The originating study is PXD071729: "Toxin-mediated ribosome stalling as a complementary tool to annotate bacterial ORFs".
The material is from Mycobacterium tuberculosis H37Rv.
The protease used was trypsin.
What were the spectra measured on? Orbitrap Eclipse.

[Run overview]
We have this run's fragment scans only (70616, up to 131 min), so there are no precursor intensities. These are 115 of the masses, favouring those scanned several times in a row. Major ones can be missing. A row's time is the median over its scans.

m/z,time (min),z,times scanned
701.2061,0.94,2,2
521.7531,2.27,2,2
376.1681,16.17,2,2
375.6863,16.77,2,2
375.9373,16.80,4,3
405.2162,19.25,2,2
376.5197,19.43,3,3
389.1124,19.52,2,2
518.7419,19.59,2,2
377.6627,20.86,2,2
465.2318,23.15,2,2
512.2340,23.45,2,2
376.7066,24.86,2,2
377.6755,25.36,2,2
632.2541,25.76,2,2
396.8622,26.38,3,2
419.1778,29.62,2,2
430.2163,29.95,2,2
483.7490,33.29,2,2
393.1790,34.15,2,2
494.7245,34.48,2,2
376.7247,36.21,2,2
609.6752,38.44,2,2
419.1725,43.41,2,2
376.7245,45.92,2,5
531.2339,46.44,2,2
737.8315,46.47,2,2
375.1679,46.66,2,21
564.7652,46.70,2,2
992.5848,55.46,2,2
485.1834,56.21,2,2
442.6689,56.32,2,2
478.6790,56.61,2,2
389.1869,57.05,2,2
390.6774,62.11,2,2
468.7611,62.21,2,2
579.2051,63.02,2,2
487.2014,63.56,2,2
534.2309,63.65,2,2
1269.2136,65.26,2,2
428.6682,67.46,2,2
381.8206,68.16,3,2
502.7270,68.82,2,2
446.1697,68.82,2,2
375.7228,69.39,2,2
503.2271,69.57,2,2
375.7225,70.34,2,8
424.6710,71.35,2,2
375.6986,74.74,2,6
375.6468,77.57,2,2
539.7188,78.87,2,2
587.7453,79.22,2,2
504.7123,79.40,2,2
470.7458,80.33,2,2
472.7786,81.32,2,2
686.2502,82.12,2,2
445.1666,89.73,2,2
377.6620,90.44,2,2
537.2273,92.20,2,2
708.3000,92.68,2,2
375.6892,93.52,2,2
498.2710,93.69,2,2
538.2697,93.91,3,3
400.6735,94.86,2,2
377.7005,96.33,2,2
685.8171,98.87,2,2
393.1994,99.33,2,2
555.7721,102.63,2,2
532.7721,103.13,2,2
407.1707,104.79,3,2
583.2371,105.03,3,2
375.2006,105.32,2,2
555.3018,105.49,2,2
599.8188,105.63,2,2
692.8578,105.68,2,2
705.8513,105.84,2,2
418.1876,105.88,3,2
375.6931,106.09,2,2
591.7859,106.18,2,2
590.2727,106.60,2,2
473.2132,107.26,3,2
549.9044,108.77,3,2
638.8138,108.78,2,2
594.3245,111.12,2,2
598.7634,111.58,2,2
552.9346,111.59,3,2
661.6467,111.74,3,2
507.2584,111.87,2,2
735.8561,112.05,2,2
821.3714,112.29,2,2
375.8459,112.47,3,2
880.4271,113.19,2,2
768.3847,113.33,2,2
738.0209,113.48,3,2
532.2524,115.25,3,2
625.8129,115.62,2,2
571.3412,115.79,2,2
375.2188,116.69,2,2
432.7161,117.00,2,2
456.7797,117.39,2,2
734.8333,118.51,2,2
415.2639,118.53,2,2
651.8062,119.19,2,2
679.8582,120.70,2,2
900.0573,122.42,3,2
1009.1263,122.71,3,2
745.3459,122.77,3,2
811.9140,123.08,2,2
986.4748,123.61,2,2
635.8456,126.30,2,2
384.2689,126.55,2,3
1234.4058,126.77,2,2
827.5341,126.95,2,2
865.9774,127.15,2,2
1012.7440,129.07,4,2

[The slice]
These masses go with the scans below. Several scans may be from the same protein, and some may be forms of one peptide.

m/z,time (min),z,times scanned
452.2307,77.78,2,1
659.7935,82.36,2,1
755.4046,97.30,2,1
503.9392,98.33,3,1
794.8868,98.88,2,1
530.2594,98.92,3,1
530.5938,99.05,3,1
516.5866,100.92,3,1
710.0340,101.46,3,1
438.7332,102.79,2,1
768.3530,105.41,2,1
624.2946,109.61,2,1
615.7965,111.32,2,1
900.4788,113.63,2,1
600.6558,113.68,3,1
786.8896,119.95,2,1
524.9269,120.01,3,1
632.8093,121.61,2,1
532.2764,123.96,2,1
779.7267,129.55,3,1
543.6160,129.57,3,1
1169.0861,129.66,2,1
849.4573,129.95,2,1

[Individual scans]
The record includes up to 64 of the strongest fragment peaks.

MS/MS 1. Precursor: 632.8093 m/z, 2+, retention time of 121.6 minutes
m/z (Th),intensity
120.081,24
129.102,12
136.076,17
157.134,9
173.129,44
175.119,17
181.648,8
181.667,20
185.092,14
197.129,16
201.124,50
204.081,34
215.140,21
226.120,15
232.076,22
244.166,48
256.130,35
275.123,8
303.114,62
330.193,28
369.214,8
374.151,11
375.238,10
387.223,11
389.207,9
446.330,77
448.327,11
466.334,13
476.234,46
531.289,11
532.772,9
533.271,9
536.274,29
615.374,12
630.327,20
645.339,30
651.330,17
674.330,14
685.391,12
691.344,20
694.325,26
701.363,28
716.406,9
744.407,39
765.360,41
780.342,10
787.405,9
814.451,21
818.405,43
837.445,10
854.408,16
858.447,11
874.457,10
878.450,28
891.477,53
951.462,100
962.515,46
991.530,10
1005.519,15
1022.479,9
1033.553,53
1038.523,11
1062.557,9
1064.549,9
First choice: C(cam)AAAFVNGIEGR [0.99]
Interpreted peaks:
ion	m/z
imm(F)	120.081
y1	175.119
a2	204.081
b2	232.076
a3	275.123
b3	303.114
b4	374.151
y5	531.289
y6	645.339
y7	744.407
y8-17	874.457
y8	891.477
y9	962.515
y10	1033.553
Likely co-fragmented peptide: TVLPYSNDLSR (2+), giving b2 201.124, y3 375.238, y6 691.344, y7 854.408, y8 951.462, y9 1064.549

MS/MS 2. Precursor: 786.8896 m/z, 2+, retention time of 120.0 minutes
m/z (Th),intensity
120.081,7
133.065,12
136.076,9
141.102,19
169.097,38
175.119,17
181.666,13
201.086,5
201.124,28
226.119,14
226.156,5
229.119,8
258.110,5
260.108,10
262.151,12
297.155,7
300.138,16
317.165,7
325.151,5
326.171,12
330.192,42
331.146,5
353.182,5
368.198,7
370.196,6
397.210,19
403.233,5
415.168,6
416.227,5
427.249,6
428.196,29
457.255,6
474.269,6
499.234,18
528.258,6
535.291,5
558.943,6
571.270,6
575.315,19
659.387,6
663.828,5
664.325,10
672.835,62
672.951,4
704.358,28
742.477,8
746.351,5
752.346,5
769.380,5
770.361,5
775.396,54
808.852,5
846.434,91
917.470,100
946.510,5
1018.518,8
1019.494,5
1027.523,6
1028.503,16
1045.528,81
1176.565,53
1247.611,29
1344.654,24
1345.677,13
First choice: DLPAMQAAAETAVER [0.99]
Interpreted peaks:
ion	m/z
internal PA-28	141.102
internal PA	169.097
y1	175.119
internal AE	201.086
a2	201.124
b2	229.119
internal MQ	260.108
internal PAM	300.138
b3	326.171
internal AMQ	331.146
b4	397.210
y3	403.233
internal PAMQ	428.196
y4	474.269
internal PAMQA	499.234
b5	528.258
y5	575.315
y13-18^2+	663.828
y13-17^2+	664.325
y13^2+	672.835
y6	704.358
y7	775.396
y8	846.434
y9	917.470
y10-18	1027.523
y10-17	1028.503
y10	1045.528
y11	1176.565
y12	1247.611
y13	1344.654

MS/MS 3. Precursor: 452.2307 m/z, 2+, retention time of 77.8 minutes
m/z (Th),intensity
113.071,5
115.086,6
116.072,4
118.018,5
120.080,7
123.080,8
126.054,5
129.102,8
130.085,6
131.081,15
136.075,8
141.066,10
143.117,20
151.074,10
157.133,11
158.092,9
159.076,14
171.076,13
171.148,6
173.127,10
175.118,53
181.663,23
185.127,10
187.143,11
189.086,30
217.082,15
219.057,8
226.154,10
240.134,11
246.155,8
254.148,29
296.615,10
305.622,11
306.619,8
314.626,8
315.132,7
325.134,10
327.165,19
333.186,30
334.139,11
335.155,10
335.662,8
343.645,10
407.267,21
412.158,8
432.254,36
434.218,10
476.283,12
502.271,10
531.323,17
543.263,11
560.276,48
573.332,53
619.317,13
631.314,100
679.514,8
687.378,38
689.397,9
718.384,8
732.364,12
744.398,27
First choice: SENPSITR [0.75]
Interpreted peaks:
ion	m/z
y1-17	158.092
y1	175.118
a2	189.086
b2	217.082
y4	476.283
y5	573.332
y6	687.378

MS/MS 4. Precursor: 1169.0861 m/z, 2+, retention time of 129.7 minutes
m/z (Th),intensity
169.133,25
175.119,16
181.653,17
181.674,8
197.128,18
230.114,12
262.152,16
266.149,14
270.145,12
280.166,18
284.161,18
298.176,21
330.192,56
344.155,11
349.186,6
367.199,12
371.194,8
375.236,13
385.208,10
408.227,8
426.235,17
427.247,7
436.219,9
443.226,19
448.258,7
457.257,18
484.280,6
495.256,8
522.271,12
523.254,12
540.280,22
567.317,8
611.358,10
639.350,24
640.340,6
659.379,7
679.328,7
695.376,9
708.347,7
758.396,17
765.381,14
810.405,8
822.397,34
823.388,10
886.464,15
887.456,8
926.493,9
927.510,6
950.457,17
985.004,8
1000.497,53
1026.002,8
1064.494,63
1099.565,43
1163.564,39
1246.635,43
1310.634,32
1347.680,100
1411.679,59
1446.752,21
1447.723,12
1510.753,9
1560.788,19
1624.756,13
First choice: LSSPVTQNVTFVNQGGWM(ox)LSR [0.99]
Interpreted peaks:
ion	m/z
y1	175.119
y2	262.152
internal SPV-18	266.149
b3-18	270.145
internal PVT-18	280.166
internal SPV	284.161
internal PVT	298.176
internal TQN	344.155
b4-18	367.199
internal SSPV	371.194
y3	375.236
b4	385.208
internal PVTQ	426.235
internal VTQN	443.226
b5	484.280
y4	522.271
internal PVTQN	540.280
b6-18	567.317
internal PVTQNV	639.350
b7-18	695.376
y5	708.347
y7-64	758.396
y6	765.381
b8-17	810.405
y7	822.397
b9	926.493
y8	950.457
y9-64	1000.497
y9	1064.494
y10-64	1099.565
y10	1163.564
y11-64	1246.635
y11	1310.634
y12-64	1347.680
y12	1411.679
y13-64	1446.752
y13	1510.753
y14-64	1560.788

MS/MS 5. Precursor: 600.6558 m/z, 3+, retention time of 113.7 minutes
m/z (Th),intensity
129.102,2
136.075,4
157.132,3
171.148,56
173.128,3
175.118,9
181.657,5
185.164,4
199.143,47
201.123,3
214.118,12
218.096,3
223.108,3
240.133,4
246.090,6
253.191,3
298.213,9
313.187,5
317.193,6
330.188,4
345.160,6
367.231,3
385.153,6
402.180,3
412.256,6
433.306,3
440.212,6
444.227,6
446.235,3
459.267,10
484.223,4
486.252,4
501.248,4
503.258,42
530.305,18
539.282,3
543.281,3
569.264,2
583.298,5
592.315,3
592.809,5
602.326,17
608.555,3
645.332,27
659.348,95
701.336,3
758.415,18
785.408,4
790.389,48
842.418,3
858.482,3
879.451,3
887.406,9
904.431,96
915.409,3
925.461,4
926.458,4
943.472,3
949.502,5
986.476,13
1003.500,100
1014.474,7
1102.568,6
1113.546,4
First choice: ISGVEPTTGTVLDAGVQR [0.90]
Interpreted peaks:
ion	m/z
a2	173.128
y1	175.118
b2	201.123
b3-18	240.133
y4	459.267
b5	486.252
y5	530.305
b6	583.298
y6	645.332
y7	758.415
b8	785.408
b9	842.418
b10-18	925.461
b10-18 isotope	926.458
b10	943.472
Likely co-fragmented peptide: VVVNMGVGEAAR (2+), giving b2 199.143, b3 298.213, y3 317.193, b4 412.256, y4 446.235, y5 503.258, y6 602.326, y7 659.348, y8 790.389, y9 904.431, y10 1003.500, y11 1102.568

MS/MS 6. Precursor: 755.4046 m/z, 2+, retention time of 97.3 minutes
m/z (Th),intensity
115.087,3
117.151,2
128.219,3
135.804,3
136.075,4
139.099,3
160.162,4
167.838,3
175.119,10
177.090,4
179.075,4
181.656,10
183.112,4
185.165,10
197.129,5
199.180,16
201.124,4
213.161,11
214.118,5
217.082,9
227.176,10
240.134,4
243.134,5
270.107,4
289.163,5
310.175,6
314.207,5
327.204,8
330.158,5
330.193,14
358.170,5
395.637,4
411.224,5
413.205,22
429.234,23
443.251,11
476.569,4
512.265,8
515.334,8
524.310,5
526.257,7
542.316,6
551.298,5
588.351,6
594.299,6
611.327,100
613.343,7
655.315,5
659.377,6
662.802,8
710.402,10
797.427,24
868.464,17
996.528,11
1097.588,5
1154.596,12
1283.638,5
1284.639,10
First choice: ILEGTQASVPPQGGR [0.99]
Interpreted peaks:
ion	m/z
y1	175.119
internal VP	197.129
a2	199.180
b2	227.176
internal LE	243.134
y3	289.163
internal GTQA	358.170
y6-17	594.299
y6	611.327
y7	710.402
y8	797.427
y9	868.464
y12	1154.596
y13	1283.638

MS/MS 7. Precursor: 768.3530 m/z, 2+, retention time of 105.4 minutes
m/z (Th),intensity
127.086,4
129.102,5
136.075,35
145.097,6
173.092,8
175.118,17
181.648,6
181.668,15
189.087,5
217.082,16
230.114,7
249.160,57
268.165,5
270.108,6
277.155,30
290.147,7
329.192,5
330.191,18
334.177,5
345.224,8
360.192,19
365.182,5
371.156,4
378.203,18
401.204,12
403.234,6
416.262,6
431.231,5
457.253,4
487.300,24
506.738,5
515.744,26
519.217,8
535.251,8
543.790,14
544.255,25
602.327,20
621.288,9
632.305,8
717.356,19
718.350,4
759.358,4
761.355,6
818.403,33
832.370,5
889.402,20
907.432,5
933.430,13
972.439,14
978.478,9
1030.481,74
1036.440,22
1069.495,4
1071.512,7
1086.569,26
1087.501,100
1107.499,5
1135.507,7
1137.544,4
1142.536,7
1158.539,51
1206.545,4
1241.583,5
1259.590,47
First choice: SELAVM(ox)GAELGGDDR [0.90]
Interpreted peaks:
ion	m/z
y1	175.118
a2	189.087
b2	217.082
y2	290.147
b4	401.204
y5	519.217
y6	632.305
precursor-18^2+	759.358
y9	889.402
y10-64	972.439
y10	1036.440
y11-64	1071.512
y11	1135.507
y12	1206.545
Likely co-fragmented peptide: YLTAGPDTDDAAAVR (2+), giving b2 277.155, y3 345.224, b3 378.203, y4 416.262, y5 487.300, y6 602.327, y7 717.356, y8 818.403, y9 933.430, y10 1030.481, y11 1087.501, y12 1158.539, y13 1259.590

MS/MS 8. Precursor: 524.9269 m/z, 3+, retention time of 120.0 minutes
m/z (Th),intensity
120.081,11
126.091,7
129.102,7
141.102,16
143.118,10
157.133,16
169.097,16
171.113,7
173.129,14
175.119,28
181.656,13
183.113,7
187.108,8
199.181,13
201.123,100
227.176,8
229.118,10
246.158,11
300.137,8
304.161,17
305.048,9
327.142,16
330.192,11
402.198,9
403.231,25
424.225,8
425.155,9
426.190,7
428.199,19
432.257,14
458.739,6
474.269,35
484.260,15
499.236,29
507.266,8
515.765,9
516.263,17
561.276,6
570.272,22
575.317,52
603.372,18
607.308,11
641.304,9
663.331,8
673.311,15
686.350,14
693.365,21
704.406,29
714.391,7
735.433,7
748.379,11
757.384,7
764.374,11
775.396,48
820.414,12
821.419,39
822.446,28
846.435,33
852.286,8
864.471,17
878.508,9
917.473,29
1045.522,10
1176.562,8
Same neutral mass as scan 2, at another charge and at about the same time. Recurring here: that scan's y3, y4, y5, y7, y8, y9, y10 and y11.
First choice: DLPAMQAAAETAVER [0.99]
Interpreted peaks:
ion	m/z
y1	175.119
a2	201.123
b2	229.118
internal PAM	300.137
y2	304.161
y3	403.231
internal PAMQ	428.199
y4	474.269
internal PAMQA	499.236
internal PAMQAA	570.272
y5	575.317
y6-18	686.350
y7-18	757.384
y7	775.396
y8	846.435
y9	917.473
y10	1045.522
y11	1176.562

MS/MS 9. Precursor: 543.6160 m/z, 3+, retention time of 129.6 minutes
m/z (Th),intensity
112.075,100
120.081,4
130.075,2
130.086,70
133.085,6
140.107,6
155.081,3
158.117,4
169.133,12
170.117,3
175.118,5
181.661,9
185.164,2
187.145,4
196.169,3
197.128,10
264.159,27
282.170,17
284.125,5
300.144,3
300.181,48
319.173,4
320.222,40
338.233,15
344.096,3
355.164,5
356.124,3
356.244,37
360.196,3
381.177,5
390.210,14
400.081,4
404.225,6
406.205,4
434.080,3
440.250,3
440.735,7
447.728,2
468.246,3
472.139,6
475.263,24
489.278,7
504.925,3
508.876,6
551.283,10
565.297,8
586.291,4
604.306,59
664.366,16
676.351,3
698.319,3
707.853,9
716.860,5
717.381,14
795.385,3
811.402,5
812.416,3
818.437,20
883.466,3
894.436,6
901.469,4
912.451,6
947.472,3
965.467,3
First choice: VPPGEALM(ox)TLEAQTR [0.99]
Interpreted peaks:
ion	m/z
y2-17^2+	130.075
a2	169.133
y1	175.118
b2	197.128
internal PGE	284.125
internal PGEA	355.164
internal PPGE	381.177
y3	404.225
internal PGEAL	468.246
y4	475.263
b6	551.283
internal PPGEAL	565.297
y5-18	586.291
y5	604.306
b7	664.366
y13-18^2+	707.853
y13^2+	716.860
y6	717.381
b8	811.402
y7	818.437
b9-18	894.436
y8-64	901.469
b9	912.451
y8-18	947.472
y8	965.467

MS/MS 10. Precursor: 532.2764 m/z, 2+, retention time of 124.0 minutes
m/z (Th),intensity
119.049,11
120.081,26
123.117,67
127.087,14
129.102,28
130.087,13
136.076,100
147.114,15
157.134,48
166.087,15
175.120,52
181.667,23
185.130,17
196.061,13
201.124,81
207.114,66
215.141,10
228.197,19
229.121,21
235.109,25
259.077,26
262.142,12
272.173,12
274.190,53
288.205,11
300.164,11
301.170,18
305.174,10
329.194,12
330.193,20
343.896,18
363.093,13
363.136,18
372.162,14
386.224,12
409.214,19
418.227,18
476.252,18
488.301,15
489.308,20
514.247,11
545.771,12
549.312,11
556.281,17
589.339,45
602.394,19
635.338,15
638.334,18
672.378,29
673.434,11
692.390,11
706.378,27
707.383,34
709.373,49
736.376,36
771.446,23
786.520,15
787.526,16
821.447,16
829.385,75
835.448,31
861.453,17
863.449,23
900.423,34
First choice: DIVM(ox)LSDVR [0.99]
Interpreted peaks:
ion	m/z
y1	175.120
a2	201.124
b2	229.121
y2	274.190
y7-64^2+	386.224
y7-18^2+	409.214
y7^2+	418.227
y4	476.252
y5	589.339
y6-64	672.378
y6	736.376
y7-64	771.446
y7	835.448

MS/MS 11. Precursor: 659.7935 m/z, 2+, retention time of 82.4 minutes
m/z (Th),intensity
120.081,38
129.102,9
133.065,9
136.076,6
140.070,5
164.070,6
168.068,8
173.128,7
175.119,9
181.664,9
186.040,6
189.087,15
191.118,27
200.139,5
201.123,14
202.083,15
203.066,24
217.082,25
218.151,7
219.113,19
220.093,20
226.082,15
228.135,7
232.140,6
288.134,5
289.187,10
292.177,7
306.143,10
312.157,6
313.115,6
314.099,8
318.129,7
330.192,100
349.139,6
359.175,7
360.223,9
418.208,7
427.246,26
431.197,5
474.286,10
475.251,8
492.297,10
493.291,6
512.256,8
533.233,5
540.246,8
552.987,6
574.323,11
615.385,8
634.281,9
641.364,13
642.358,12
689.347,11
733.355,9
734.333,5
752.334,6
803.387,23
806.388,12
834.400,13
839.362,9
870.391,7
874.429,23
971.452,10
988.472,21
First choice: FASAYTESLENS [0.90]
Interpreted peaks:
ion	m/z
imm(F)	120.081
imm(Y)	136.076
a2	191.118
y2-18	202.083
y2-17	203.066
b2	219.113
y2	220.093
b3-18	288.134
b3	306.143
internal TES	318.129
y3	349.139
b4-18	359.175
b5	540.246
b8-18	839.362

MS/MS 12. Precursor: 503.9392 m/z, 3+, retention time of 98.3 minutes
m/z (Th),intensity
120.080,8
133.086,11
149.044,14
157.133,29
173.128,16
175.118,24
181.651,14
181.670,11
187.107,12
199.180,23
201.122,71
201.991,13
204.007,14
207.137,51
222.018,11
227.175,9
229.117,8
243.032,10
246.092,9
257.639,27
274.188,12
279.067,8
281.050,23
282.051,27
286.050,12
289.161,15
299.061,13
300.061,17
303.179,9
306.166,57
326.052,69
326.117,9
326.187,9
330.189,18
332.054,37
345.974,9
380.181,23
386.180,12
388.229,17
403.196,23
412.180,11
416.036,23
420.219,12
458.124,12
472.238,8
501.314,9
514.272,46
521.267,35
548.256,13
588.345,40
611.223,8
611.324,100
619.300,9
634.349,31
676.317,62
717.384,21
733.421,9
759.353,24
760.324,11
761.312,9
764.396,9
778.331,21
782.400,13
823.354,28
The same neutral mass as scan 6, in a different charge state. Shared peaks include that scan's b2, y1, y3 and y6.
First choice: ILEGTQASVPPQGGR [0.90]
Interpreted peaks:
ion	m/z
y1	175.118
a2	199.180
b2	227.175
y5^2+	257.639
y3	289.161
y6^2+	306.166
y5	514.272
y6	611.324
b8-18	782.400

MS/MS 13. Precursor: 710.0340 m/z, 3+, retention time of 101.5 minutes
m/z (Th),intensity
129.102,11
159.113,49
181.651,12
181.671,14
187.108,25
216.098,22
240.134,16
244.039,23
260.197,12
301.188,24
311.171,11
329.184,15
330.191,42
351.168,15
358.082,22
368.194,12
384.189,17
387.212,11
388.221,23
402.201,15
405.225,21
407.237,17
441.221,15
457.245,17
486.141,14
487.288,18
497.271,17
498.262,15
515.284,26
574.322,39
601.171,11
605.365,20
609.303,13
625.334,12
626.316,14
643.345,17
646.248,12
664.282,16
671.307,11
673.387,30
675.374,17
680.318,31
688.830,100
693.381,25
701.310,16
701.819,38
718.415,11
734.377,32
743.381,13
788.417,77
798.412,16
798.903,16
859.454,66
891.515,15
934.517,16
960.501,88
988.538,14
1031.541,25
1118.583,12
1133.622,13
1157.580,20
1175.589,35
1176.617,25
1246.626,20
First choice: SVTNIQPAAAGSATADVSVSGPK [0.99]
Interpreted peaks:
ion	m/z
y1-18	129.102
a2	159.113
b2	187.108
internal TN	216.098
internal PAA	240.134
y3	301.188
internal PAAA	311.171
internal TNI	329.184
internal QPAA	368.194
b4-18	384.189
y4	388.221
b4	402.201
internal TNIQ	457.245
y5	487.288
b5-18	497.271
b5-17	498.262
b5	515.284
y6	574.322
b6-18	625.334
b6-17	626.316
b6	643.345
y7	673.387
y17-18^2+	734.377
y17^2+	743.381
y8	788.417
y18-18^2+	798.412
y18-17^2+	798.903
y9	859.454
y10	960.501
y11	1031.541
y12	1118.583
y13-18	1157.580
y13	1175.589
y14	1246.626

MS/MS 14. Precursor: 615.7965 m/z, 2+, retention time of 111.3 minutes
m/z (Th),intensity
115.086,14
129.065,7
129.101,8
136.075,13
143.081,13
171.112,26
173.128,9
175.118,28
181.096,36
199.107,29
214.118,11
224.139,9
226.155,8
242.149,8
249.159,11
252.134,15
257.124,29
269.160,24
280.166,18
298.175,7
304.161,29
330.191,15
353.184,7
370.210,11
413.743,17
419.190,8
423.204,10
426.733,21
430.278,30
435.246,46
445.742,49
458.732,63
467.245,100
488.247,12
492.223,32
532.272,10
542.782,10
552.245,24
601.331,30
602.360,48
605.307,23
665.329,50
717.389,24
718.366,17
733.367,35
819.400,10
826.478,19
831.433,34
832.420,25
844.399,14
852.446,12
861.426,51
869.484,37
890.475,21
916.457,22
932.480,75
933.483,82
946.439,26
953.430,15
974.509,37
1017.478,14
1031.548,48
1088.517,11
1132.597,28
First choice: AAAANNWIDER [0.90]
Interpreted peaks:
ion	m/z
a2	115.086
b2	143.081
y1	175.118
b3	214.118
y2	304.161
y3	419.190
y4	532.272
y7	946.439
y8	1017.478
y9	1088.517

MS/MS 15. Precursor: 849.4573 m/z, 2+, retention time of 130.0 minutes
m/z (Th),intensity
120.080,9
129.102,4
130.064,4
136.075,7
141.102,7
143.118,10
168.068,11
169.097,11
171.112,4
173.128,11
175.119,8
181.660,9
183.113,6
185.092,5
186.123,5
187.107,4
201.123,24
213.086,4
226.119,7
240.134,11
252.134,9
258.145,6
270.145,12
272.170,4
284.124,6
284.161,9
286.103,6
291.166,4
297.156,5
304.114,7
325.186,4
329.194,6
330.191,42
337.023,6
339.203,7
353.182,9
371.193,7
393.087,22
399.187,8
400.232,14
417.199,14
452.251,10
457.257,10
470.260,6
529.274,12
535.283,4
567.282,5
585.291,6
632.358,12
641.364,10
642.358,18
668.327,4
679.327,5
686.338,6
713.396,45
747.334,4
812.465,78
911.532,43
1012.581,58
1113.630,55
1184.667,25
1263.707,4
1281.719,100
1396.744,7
First choice: LSTDPATTVVALEAGPR [0.99]
Interpreted peaks:
ion	m/z
internal PA-28	141.102
internal VA-28	143.118
internal PA	169.097
internal VA	171.112
a2	173.128
y1	175.119
b2-18	183.113
internal DP-28	185.092
b2	201.123
internal DP	213.086
internal AGP	226.119
internal PAT-18	252.134
internal PAT	270.145
y2	272.170
internal DPA	284.124
b3-18	284.161
internal STD-18	286.103
internal STD	304.114
y3	329.194
internal PATT	371.193
b4-18	399.187
y4	400.232
b4	417.199
internal PATTV	470.260
y5	529.274
b6-18	567.282
b6	585.291
y13-18^2+	632.358
y13^2+	641.364
y6	642.358
b7-18	668.327
b7	686.338
y7	713.396
y8	812.465
y9	911.532
y10	1012.581
y11	1113.630
y12	1184.667
y13-18	1263.707
y13	1281.719
y14	1396.744

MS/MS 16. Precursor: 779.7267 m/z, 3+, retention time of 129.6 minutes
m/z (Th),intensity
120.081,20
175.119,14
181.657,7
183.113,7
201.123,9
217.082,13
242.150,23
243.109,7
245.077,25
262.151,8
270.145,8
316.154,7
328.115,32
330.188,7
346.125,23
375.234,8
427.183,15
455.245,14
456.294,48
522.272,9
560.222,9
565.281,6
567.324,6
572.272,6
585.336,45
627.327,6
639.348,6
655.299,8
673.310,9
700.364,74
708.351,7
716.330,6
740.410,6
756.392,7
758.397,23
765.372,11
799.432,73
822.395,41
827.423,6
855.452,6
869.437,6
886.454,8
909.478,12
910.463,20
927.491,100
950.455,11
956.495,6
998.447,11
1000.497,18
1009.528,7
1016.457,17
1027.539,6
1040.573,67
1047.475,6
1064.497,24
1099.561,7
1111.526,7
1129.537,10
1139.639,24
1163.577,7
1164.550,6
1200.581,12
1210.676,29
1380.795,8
The same neutral mass as scan 4, at another charge and at about the same time. The peaks in common include that scan's y2, y3, y4, y5, y6, y7, y8 and y9.
First choice: LSSPVTQNVTFVNQGGWM(ox)LSR [0.99]
Interpreted peaks:
ion	m/z
imm(F)	120.081
y1	175.119
b2-18	183.113
b2	201.123
internal QGG	243.109
y2	262.151
b3-18	270.145
y3	375.234
y4	522.272
internal PVTQNV	639.348
y5	708.351
y7-64	758.397
y6	765.372
y7	822.395
b8	827.423
y8-64	886.454
b9-17	909.478
y8	950.455
y9-64	1000.497
b10-18	1009.528
b10	1027.539
y9-17	1047.475
y9	1064.497
y10-64	1099.561
Likely co-fragmented peptide: DETVDLQSAGIAVIQVDEPALR (3+), giving b2 245.077, b3 346.125, y4 456.294, b5 560.222, y5 585.336, y6 700.364, y7 799.432, y8 927.491, b10 1016.457, y9 1040.573, b11 1129.537, y10 1139.639, b12 1200.581, y11 1210.676, y13 1380.795

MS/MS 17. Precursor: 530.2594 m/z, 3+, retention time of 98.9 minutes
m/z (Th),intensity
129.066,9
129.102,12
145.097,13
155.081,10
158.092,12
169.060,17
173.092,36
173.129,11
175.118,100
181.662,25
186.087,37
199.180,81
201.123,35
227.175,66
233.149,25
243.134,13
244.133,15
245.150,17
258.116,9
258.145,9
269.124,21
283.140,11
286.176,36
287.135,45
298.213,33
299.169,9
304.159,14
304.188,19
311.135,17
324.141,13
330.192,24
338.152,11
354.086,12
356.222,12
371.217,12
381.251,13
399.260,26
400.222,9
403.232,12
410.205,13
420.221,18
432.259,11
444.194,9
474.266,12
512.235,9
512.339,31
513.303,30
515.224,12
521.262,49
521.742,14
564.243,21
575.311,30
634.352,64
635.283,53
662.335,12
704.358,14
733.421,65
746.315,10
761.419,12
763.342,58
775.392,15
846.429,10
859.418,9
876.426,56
Relative to scan 2, this peptide measures about 15.99 Da heavier. The peaks in common include that scan's y1, y3, y4, y5, y6, y7 and y8.
First choice: DLPAM(ox)QAAAETAVER [0.99]
Interpreted peaks:
ion	m/z
y1-17	158.092
y1	175.118
a2	201.123
y2-17	287.135
y2	304.159
y3	403.232
y4	474.266
y5	575.311
y6	704.358
y7	775.392
y8	846.429
Likely co-fragmented peptide: GQIQAMEER (2+), giving b2 186.087, b3 299.169, y4 564.243, y5 635.283, y6 763.342, y7 876.426

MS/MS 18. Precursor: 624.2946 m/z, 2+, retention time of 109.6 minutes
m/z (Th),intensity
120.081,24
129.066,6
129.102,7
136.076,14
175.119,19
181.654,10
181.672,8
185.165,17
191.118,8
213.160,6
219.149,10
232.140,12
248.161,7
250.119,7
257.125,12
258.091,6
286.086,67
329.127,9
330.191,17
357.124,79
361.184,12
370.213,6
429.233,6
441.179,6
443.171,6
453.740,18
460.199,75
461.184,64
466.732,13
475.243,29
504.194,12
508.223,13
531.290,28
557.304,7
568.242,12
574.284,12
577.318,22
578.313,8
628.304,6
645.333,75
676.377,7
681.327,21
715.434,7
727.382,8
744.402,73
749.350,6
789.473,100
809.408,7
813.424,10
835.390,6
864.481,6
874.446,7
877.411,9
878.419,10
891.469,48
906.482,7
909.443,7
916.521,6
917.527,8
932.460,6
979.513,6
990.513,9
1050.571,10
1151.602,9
Against scan 1, this peptide measures about 17.03 Da lighter. Recurring here: that scan's y1, y5, y6, y7 and y8. Moved by the same mass: that scan's b3 to 286.086, b4 to 357.124.
First choice: C(pyrocam)AAAFVNGIEGR [0.70]
Interpreted peaks:
ion	m/z
imm(F)	120.081
y1	175.119
y2	232.140
a3	258.091
b3	286.086
a4	329.127
b4	357.124
y3	361.184
b5	504.194
y5	531.290
y6-17	628.304
y6	645.333
y7-17	727.382
y7	744.402
y8-17	874.446
y8	891.469

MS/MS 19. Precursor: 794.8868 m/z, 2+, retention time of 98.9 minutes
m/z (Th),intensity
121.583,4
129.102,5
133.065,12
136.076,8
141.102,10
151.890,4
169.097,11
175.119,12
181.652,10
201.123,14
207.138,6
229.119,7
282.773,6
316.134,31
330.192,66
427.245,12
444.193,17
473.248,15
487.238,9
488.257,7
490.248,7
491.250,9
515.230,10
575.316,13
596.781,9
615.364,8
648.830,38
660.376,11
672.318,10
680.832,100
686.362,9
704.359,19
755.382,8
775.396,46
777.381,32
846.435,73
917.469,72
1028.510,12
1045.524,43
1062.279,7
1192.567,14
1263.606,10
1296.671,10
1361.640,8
The same neutral mass as scan 17, at another charge and at about the same time. Recurring here: that scan's y1, y5, y6, y7 and y8.
First choice: DLPAM(ox)QAAAETAVER [0.99]
Interpreted peaks:
ion	m/z
internal PA-28	141.102
internal PA	169.097
y1	175.119
a2	201.123
b2	229.119
internal PAM(ox)	316.134
internal PAM(ox)Q	444.193
internal PAM(ox)QA	515.230
y5	575.316
y11^2+	596.781
y13-64^2+	648.830
y13-17^2+	672.318
y13^2+	680.832
y6	704.359
y7	775.396
y8	846.435
y9	917.469
y10-17	1028.510
y10	1045.524
y11	1192.567
y12	1263.606

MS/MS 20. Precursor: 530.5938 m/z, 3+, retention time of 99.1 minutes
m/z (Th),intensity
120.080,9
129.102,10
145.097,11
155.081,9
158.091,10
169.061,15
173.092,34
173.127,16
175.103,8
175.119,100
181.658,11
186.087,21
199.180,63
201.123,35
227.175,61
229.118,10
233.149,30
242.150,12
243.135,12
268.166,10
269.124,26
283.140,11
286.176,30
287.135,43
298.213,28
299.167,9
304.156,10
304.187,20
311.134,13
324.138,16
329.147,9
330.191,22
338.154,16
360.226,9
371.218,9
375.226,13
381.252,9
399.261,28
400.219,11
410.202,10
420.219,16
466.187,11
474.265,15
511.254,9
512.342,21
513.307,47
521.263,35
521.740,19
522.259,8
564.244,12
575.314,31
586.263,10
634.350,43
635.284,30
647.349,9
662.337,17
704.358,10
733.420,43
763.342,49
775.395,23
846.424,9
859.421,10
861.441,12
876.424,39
First choice: DLPAM(ox)QAAAETAVER at M+1 [0.99]
Interpreted peaks:
ion	m/z
y1-17	158.091
y1	175.119
a2	201.123
b2	229.118
y2-17	287.135
y2	304.156
y4	474.265
y5	575.314
internal PAM(ox)QAA	586.263
y6	704.358
y7	775.395
y8	846.424

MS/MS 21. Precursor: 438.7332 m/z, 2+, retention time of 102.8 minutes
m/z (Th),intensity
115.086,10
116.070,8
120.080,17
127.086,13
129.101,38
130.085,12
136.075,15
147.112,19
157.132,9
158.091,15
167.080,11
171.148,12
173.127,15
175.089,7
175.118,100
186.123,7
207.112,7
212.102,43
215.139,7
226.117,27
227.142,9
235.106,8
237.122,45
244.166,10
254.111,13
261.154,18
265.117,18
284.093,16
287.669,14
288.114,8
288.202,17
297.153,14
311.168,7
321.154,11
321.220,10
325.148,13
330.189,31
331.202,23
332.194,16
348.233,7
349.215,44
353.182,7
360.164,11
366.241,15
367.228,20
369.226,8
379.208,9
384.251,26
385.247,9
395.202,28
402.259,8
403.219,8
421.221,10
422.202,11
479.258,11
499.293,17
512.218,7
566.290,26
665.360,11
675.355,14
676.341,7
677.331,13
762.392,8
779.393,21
First choice: PNVSFANK [0.99]
Interpreted peaks:
ion	m/z
imm(F)	120.080
y1-18	129.101
y1-17	130.085
y1	147.112
b2	212.102
y2	261.154
b3	311.168
y3	332.194
y4	479.258
y5	566.290
y6	665.360
y7	779.393

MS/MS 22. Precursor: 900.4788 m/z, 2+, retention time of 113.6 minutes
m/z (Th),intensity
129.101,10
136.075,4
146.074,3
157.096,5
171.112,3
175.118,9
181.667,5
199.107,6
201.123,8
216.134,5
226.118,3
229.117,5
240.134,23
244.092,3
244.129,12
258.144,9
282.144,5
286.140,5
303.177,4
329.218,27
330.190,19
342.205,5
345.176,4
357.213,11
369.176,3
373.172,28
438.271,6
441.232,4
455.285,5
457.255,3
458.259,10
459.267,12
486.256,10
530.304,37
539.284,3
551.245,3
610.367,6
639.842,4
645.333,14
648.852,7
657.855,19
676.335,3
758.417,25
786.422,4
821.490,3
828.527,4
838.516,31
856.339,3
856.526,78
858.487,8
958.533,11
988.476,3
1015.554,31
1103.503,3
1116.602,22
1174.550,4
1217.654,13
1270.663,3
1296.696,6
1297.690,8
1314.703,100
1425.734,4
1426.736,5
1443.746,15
The same neutral mass as scan 5, in a different charge state and at about the same time. Recurring here: scan 5's b2, b5, y1, y4, y5, y6 and y7.
First choice: ISGVEPTTGTVLDAGVQR [0.99]
Interpreted peaks:
ion	m/z
internal GV-28	129.101
internal GV	157.096
internal PT-28	171.112
y1	175.118
internal PT	199.107
b2	201.123
internal SGV-18	226.118
internal VE	229.117
b3-18	240.134
internal DAG	244.092
internal SGV	244.129
b3	258.144
internal GVE	286.140
y2	303.177
a4	329.218
b4	357.213
internal SGVE	373.172
a5	458.259
y4	459.267
b5	486.256
y5	530.304
y6	645.333
y13-18^2+	648.852
y13^2+	657.855
y7	758.417
y9	958.533
y10	1015.554
y11	1116.602
y12	1217.654
b13	1270.663
y13-18	1296.696
y13-18 isotope	1297.690
y13	1314.703
y14-18	1425.734
y14-18 isotope	1426.736
y14	1443.746
Likely co-fragmented peptide: YGYGWADSDVAGANAQR (2+), giving y8 786.422, y10 988.476, y11 1103.503, y12 1174.550

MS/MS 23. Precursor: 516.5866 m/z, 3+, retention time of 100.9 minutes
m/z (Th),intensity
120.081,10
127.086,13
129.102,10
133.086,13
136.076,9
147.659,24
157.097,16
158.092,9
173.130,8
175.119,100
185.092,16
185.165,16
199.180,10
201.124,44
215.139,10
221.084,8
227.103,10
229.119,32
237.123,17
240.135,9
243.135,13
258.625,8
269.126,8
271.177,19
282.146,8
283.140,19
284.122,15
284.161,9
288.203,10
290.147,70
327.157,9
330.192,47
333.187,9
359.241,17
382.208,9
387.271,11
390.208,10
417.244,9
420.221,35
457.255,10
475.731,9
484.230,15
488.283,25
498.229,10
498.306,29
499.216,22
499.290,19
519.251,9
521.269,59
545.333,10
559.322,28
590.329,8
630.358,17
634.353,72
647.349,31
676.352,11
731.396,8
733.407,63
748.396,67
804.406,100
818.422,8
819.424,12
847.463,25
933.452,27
First choice: TYQQEPGNAAEALR [0.90]
Interpreted peaks:
ion	m/z
imm(Y)	136.076
y1-17	158.092
y1	175.119
a2	237.123
y2-17	271.177
y2	288.203
y3	359.241
y4	488.283
y5	559.322
y6	630.358

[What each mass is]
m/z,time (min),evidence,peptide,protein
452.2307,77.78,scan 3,SENPSITR (uncertain),"clpX, if the peptide is right"
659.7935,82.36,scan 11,FASAYTESLENS,Probable oxidoreductase (O33263)
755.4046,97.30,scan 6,ILEGTQASVPPQGGR,clpX
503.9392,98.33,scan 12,ILEGTQASVPPQGGR,clpX
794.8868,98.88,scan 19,DLPAM(ox)QAAAETAVER,Probable oxidoreductase (O33263)
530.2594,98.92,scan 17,DLPAM(ox)QAAAETAVER,Probable oxidoreductase (O33263)
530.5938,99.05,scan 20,DLPAM(ox)QAAAETAVER at M+1,Probable oxidoreductase (O33263)
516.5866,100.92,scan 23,TYQQEPGNAAEALR,hemB
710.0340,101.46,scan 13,SVTNIQPAAAGSATADVSVSGPK,mtb12
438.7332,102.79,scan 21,PNVSFANK,mtb12
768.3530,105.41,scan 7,SELAVM(ox)GAELGGDDR,Probable oxidoreductase (O33263)
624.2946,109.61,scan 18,C(pyrocam)AAAFVNGIEGR (uncertain),"Probable oxidoreductase (O33263), if the peptide is right"
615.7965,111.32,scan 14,AAAANNWIDER,hemB
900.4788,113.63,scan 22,ISGVEPTTGTVLDAGVQR,Probable conserved Mce associated protein (O07421)
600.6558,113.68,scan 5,ISGVEPTTGTVLDAGVQR,Probable conserved Mce associated protein (O07421)
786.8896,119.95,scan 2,DLPAMQAAAETAVER,Probable oxidoreductase (O33263)
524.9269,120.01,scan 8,DLPAMQAAAETAVER,Probable oxidoreductase (O33263)
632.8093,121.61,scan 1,C(cam)AAAFVNGIEGR,Probable oxidoreductase (O33263)
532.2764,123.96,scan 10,DIVM(ox)LSDVR,Probable conserved Mce associated protein (O07421)
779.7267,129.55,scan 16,LSSPVTQNVTFVNQGGWM(ox)LSR,mtb12
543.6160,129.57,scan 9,VPPGEALM(ox)TLEAQTR,nadC
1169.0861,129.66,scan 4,LSSPVTQNVTFVNQGGWM(ox)LSR,mtb12
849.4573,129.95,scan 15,LSTDPATTVVALEAGPR,Rv1279

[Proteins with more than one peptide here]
- Scans 1, 2, 7, 8, 11, 17, 19 and 20: 4 peptides of Probable oxidoreductase (Rv2129c, O33263). These scans cover residues 41-55, 65-79, 221-232 and 282-293 of its 293 residues. Scan 18 may belong here too.
- Scans 4, 13, 16 and 21: 3 peptides of Low molecular weight antigen MTB12 (mtb12, P9WIN7). These scans cover residues 72-79 and 113-156 of its 168 residues.
- Scans 5, 10 and 22: 2 peptides of Probable conserved Mce associated protein (Rv0177, O07421). These scans cover residues 63-71 and 115-132 of its 184 residues.
- Scans 14 and 23: 2 peptides of Delta-aminolevulinic acid dehydratase (hemB, P9WMP5). These scans cover residues 225-238 and 288-298 of its 329 residues.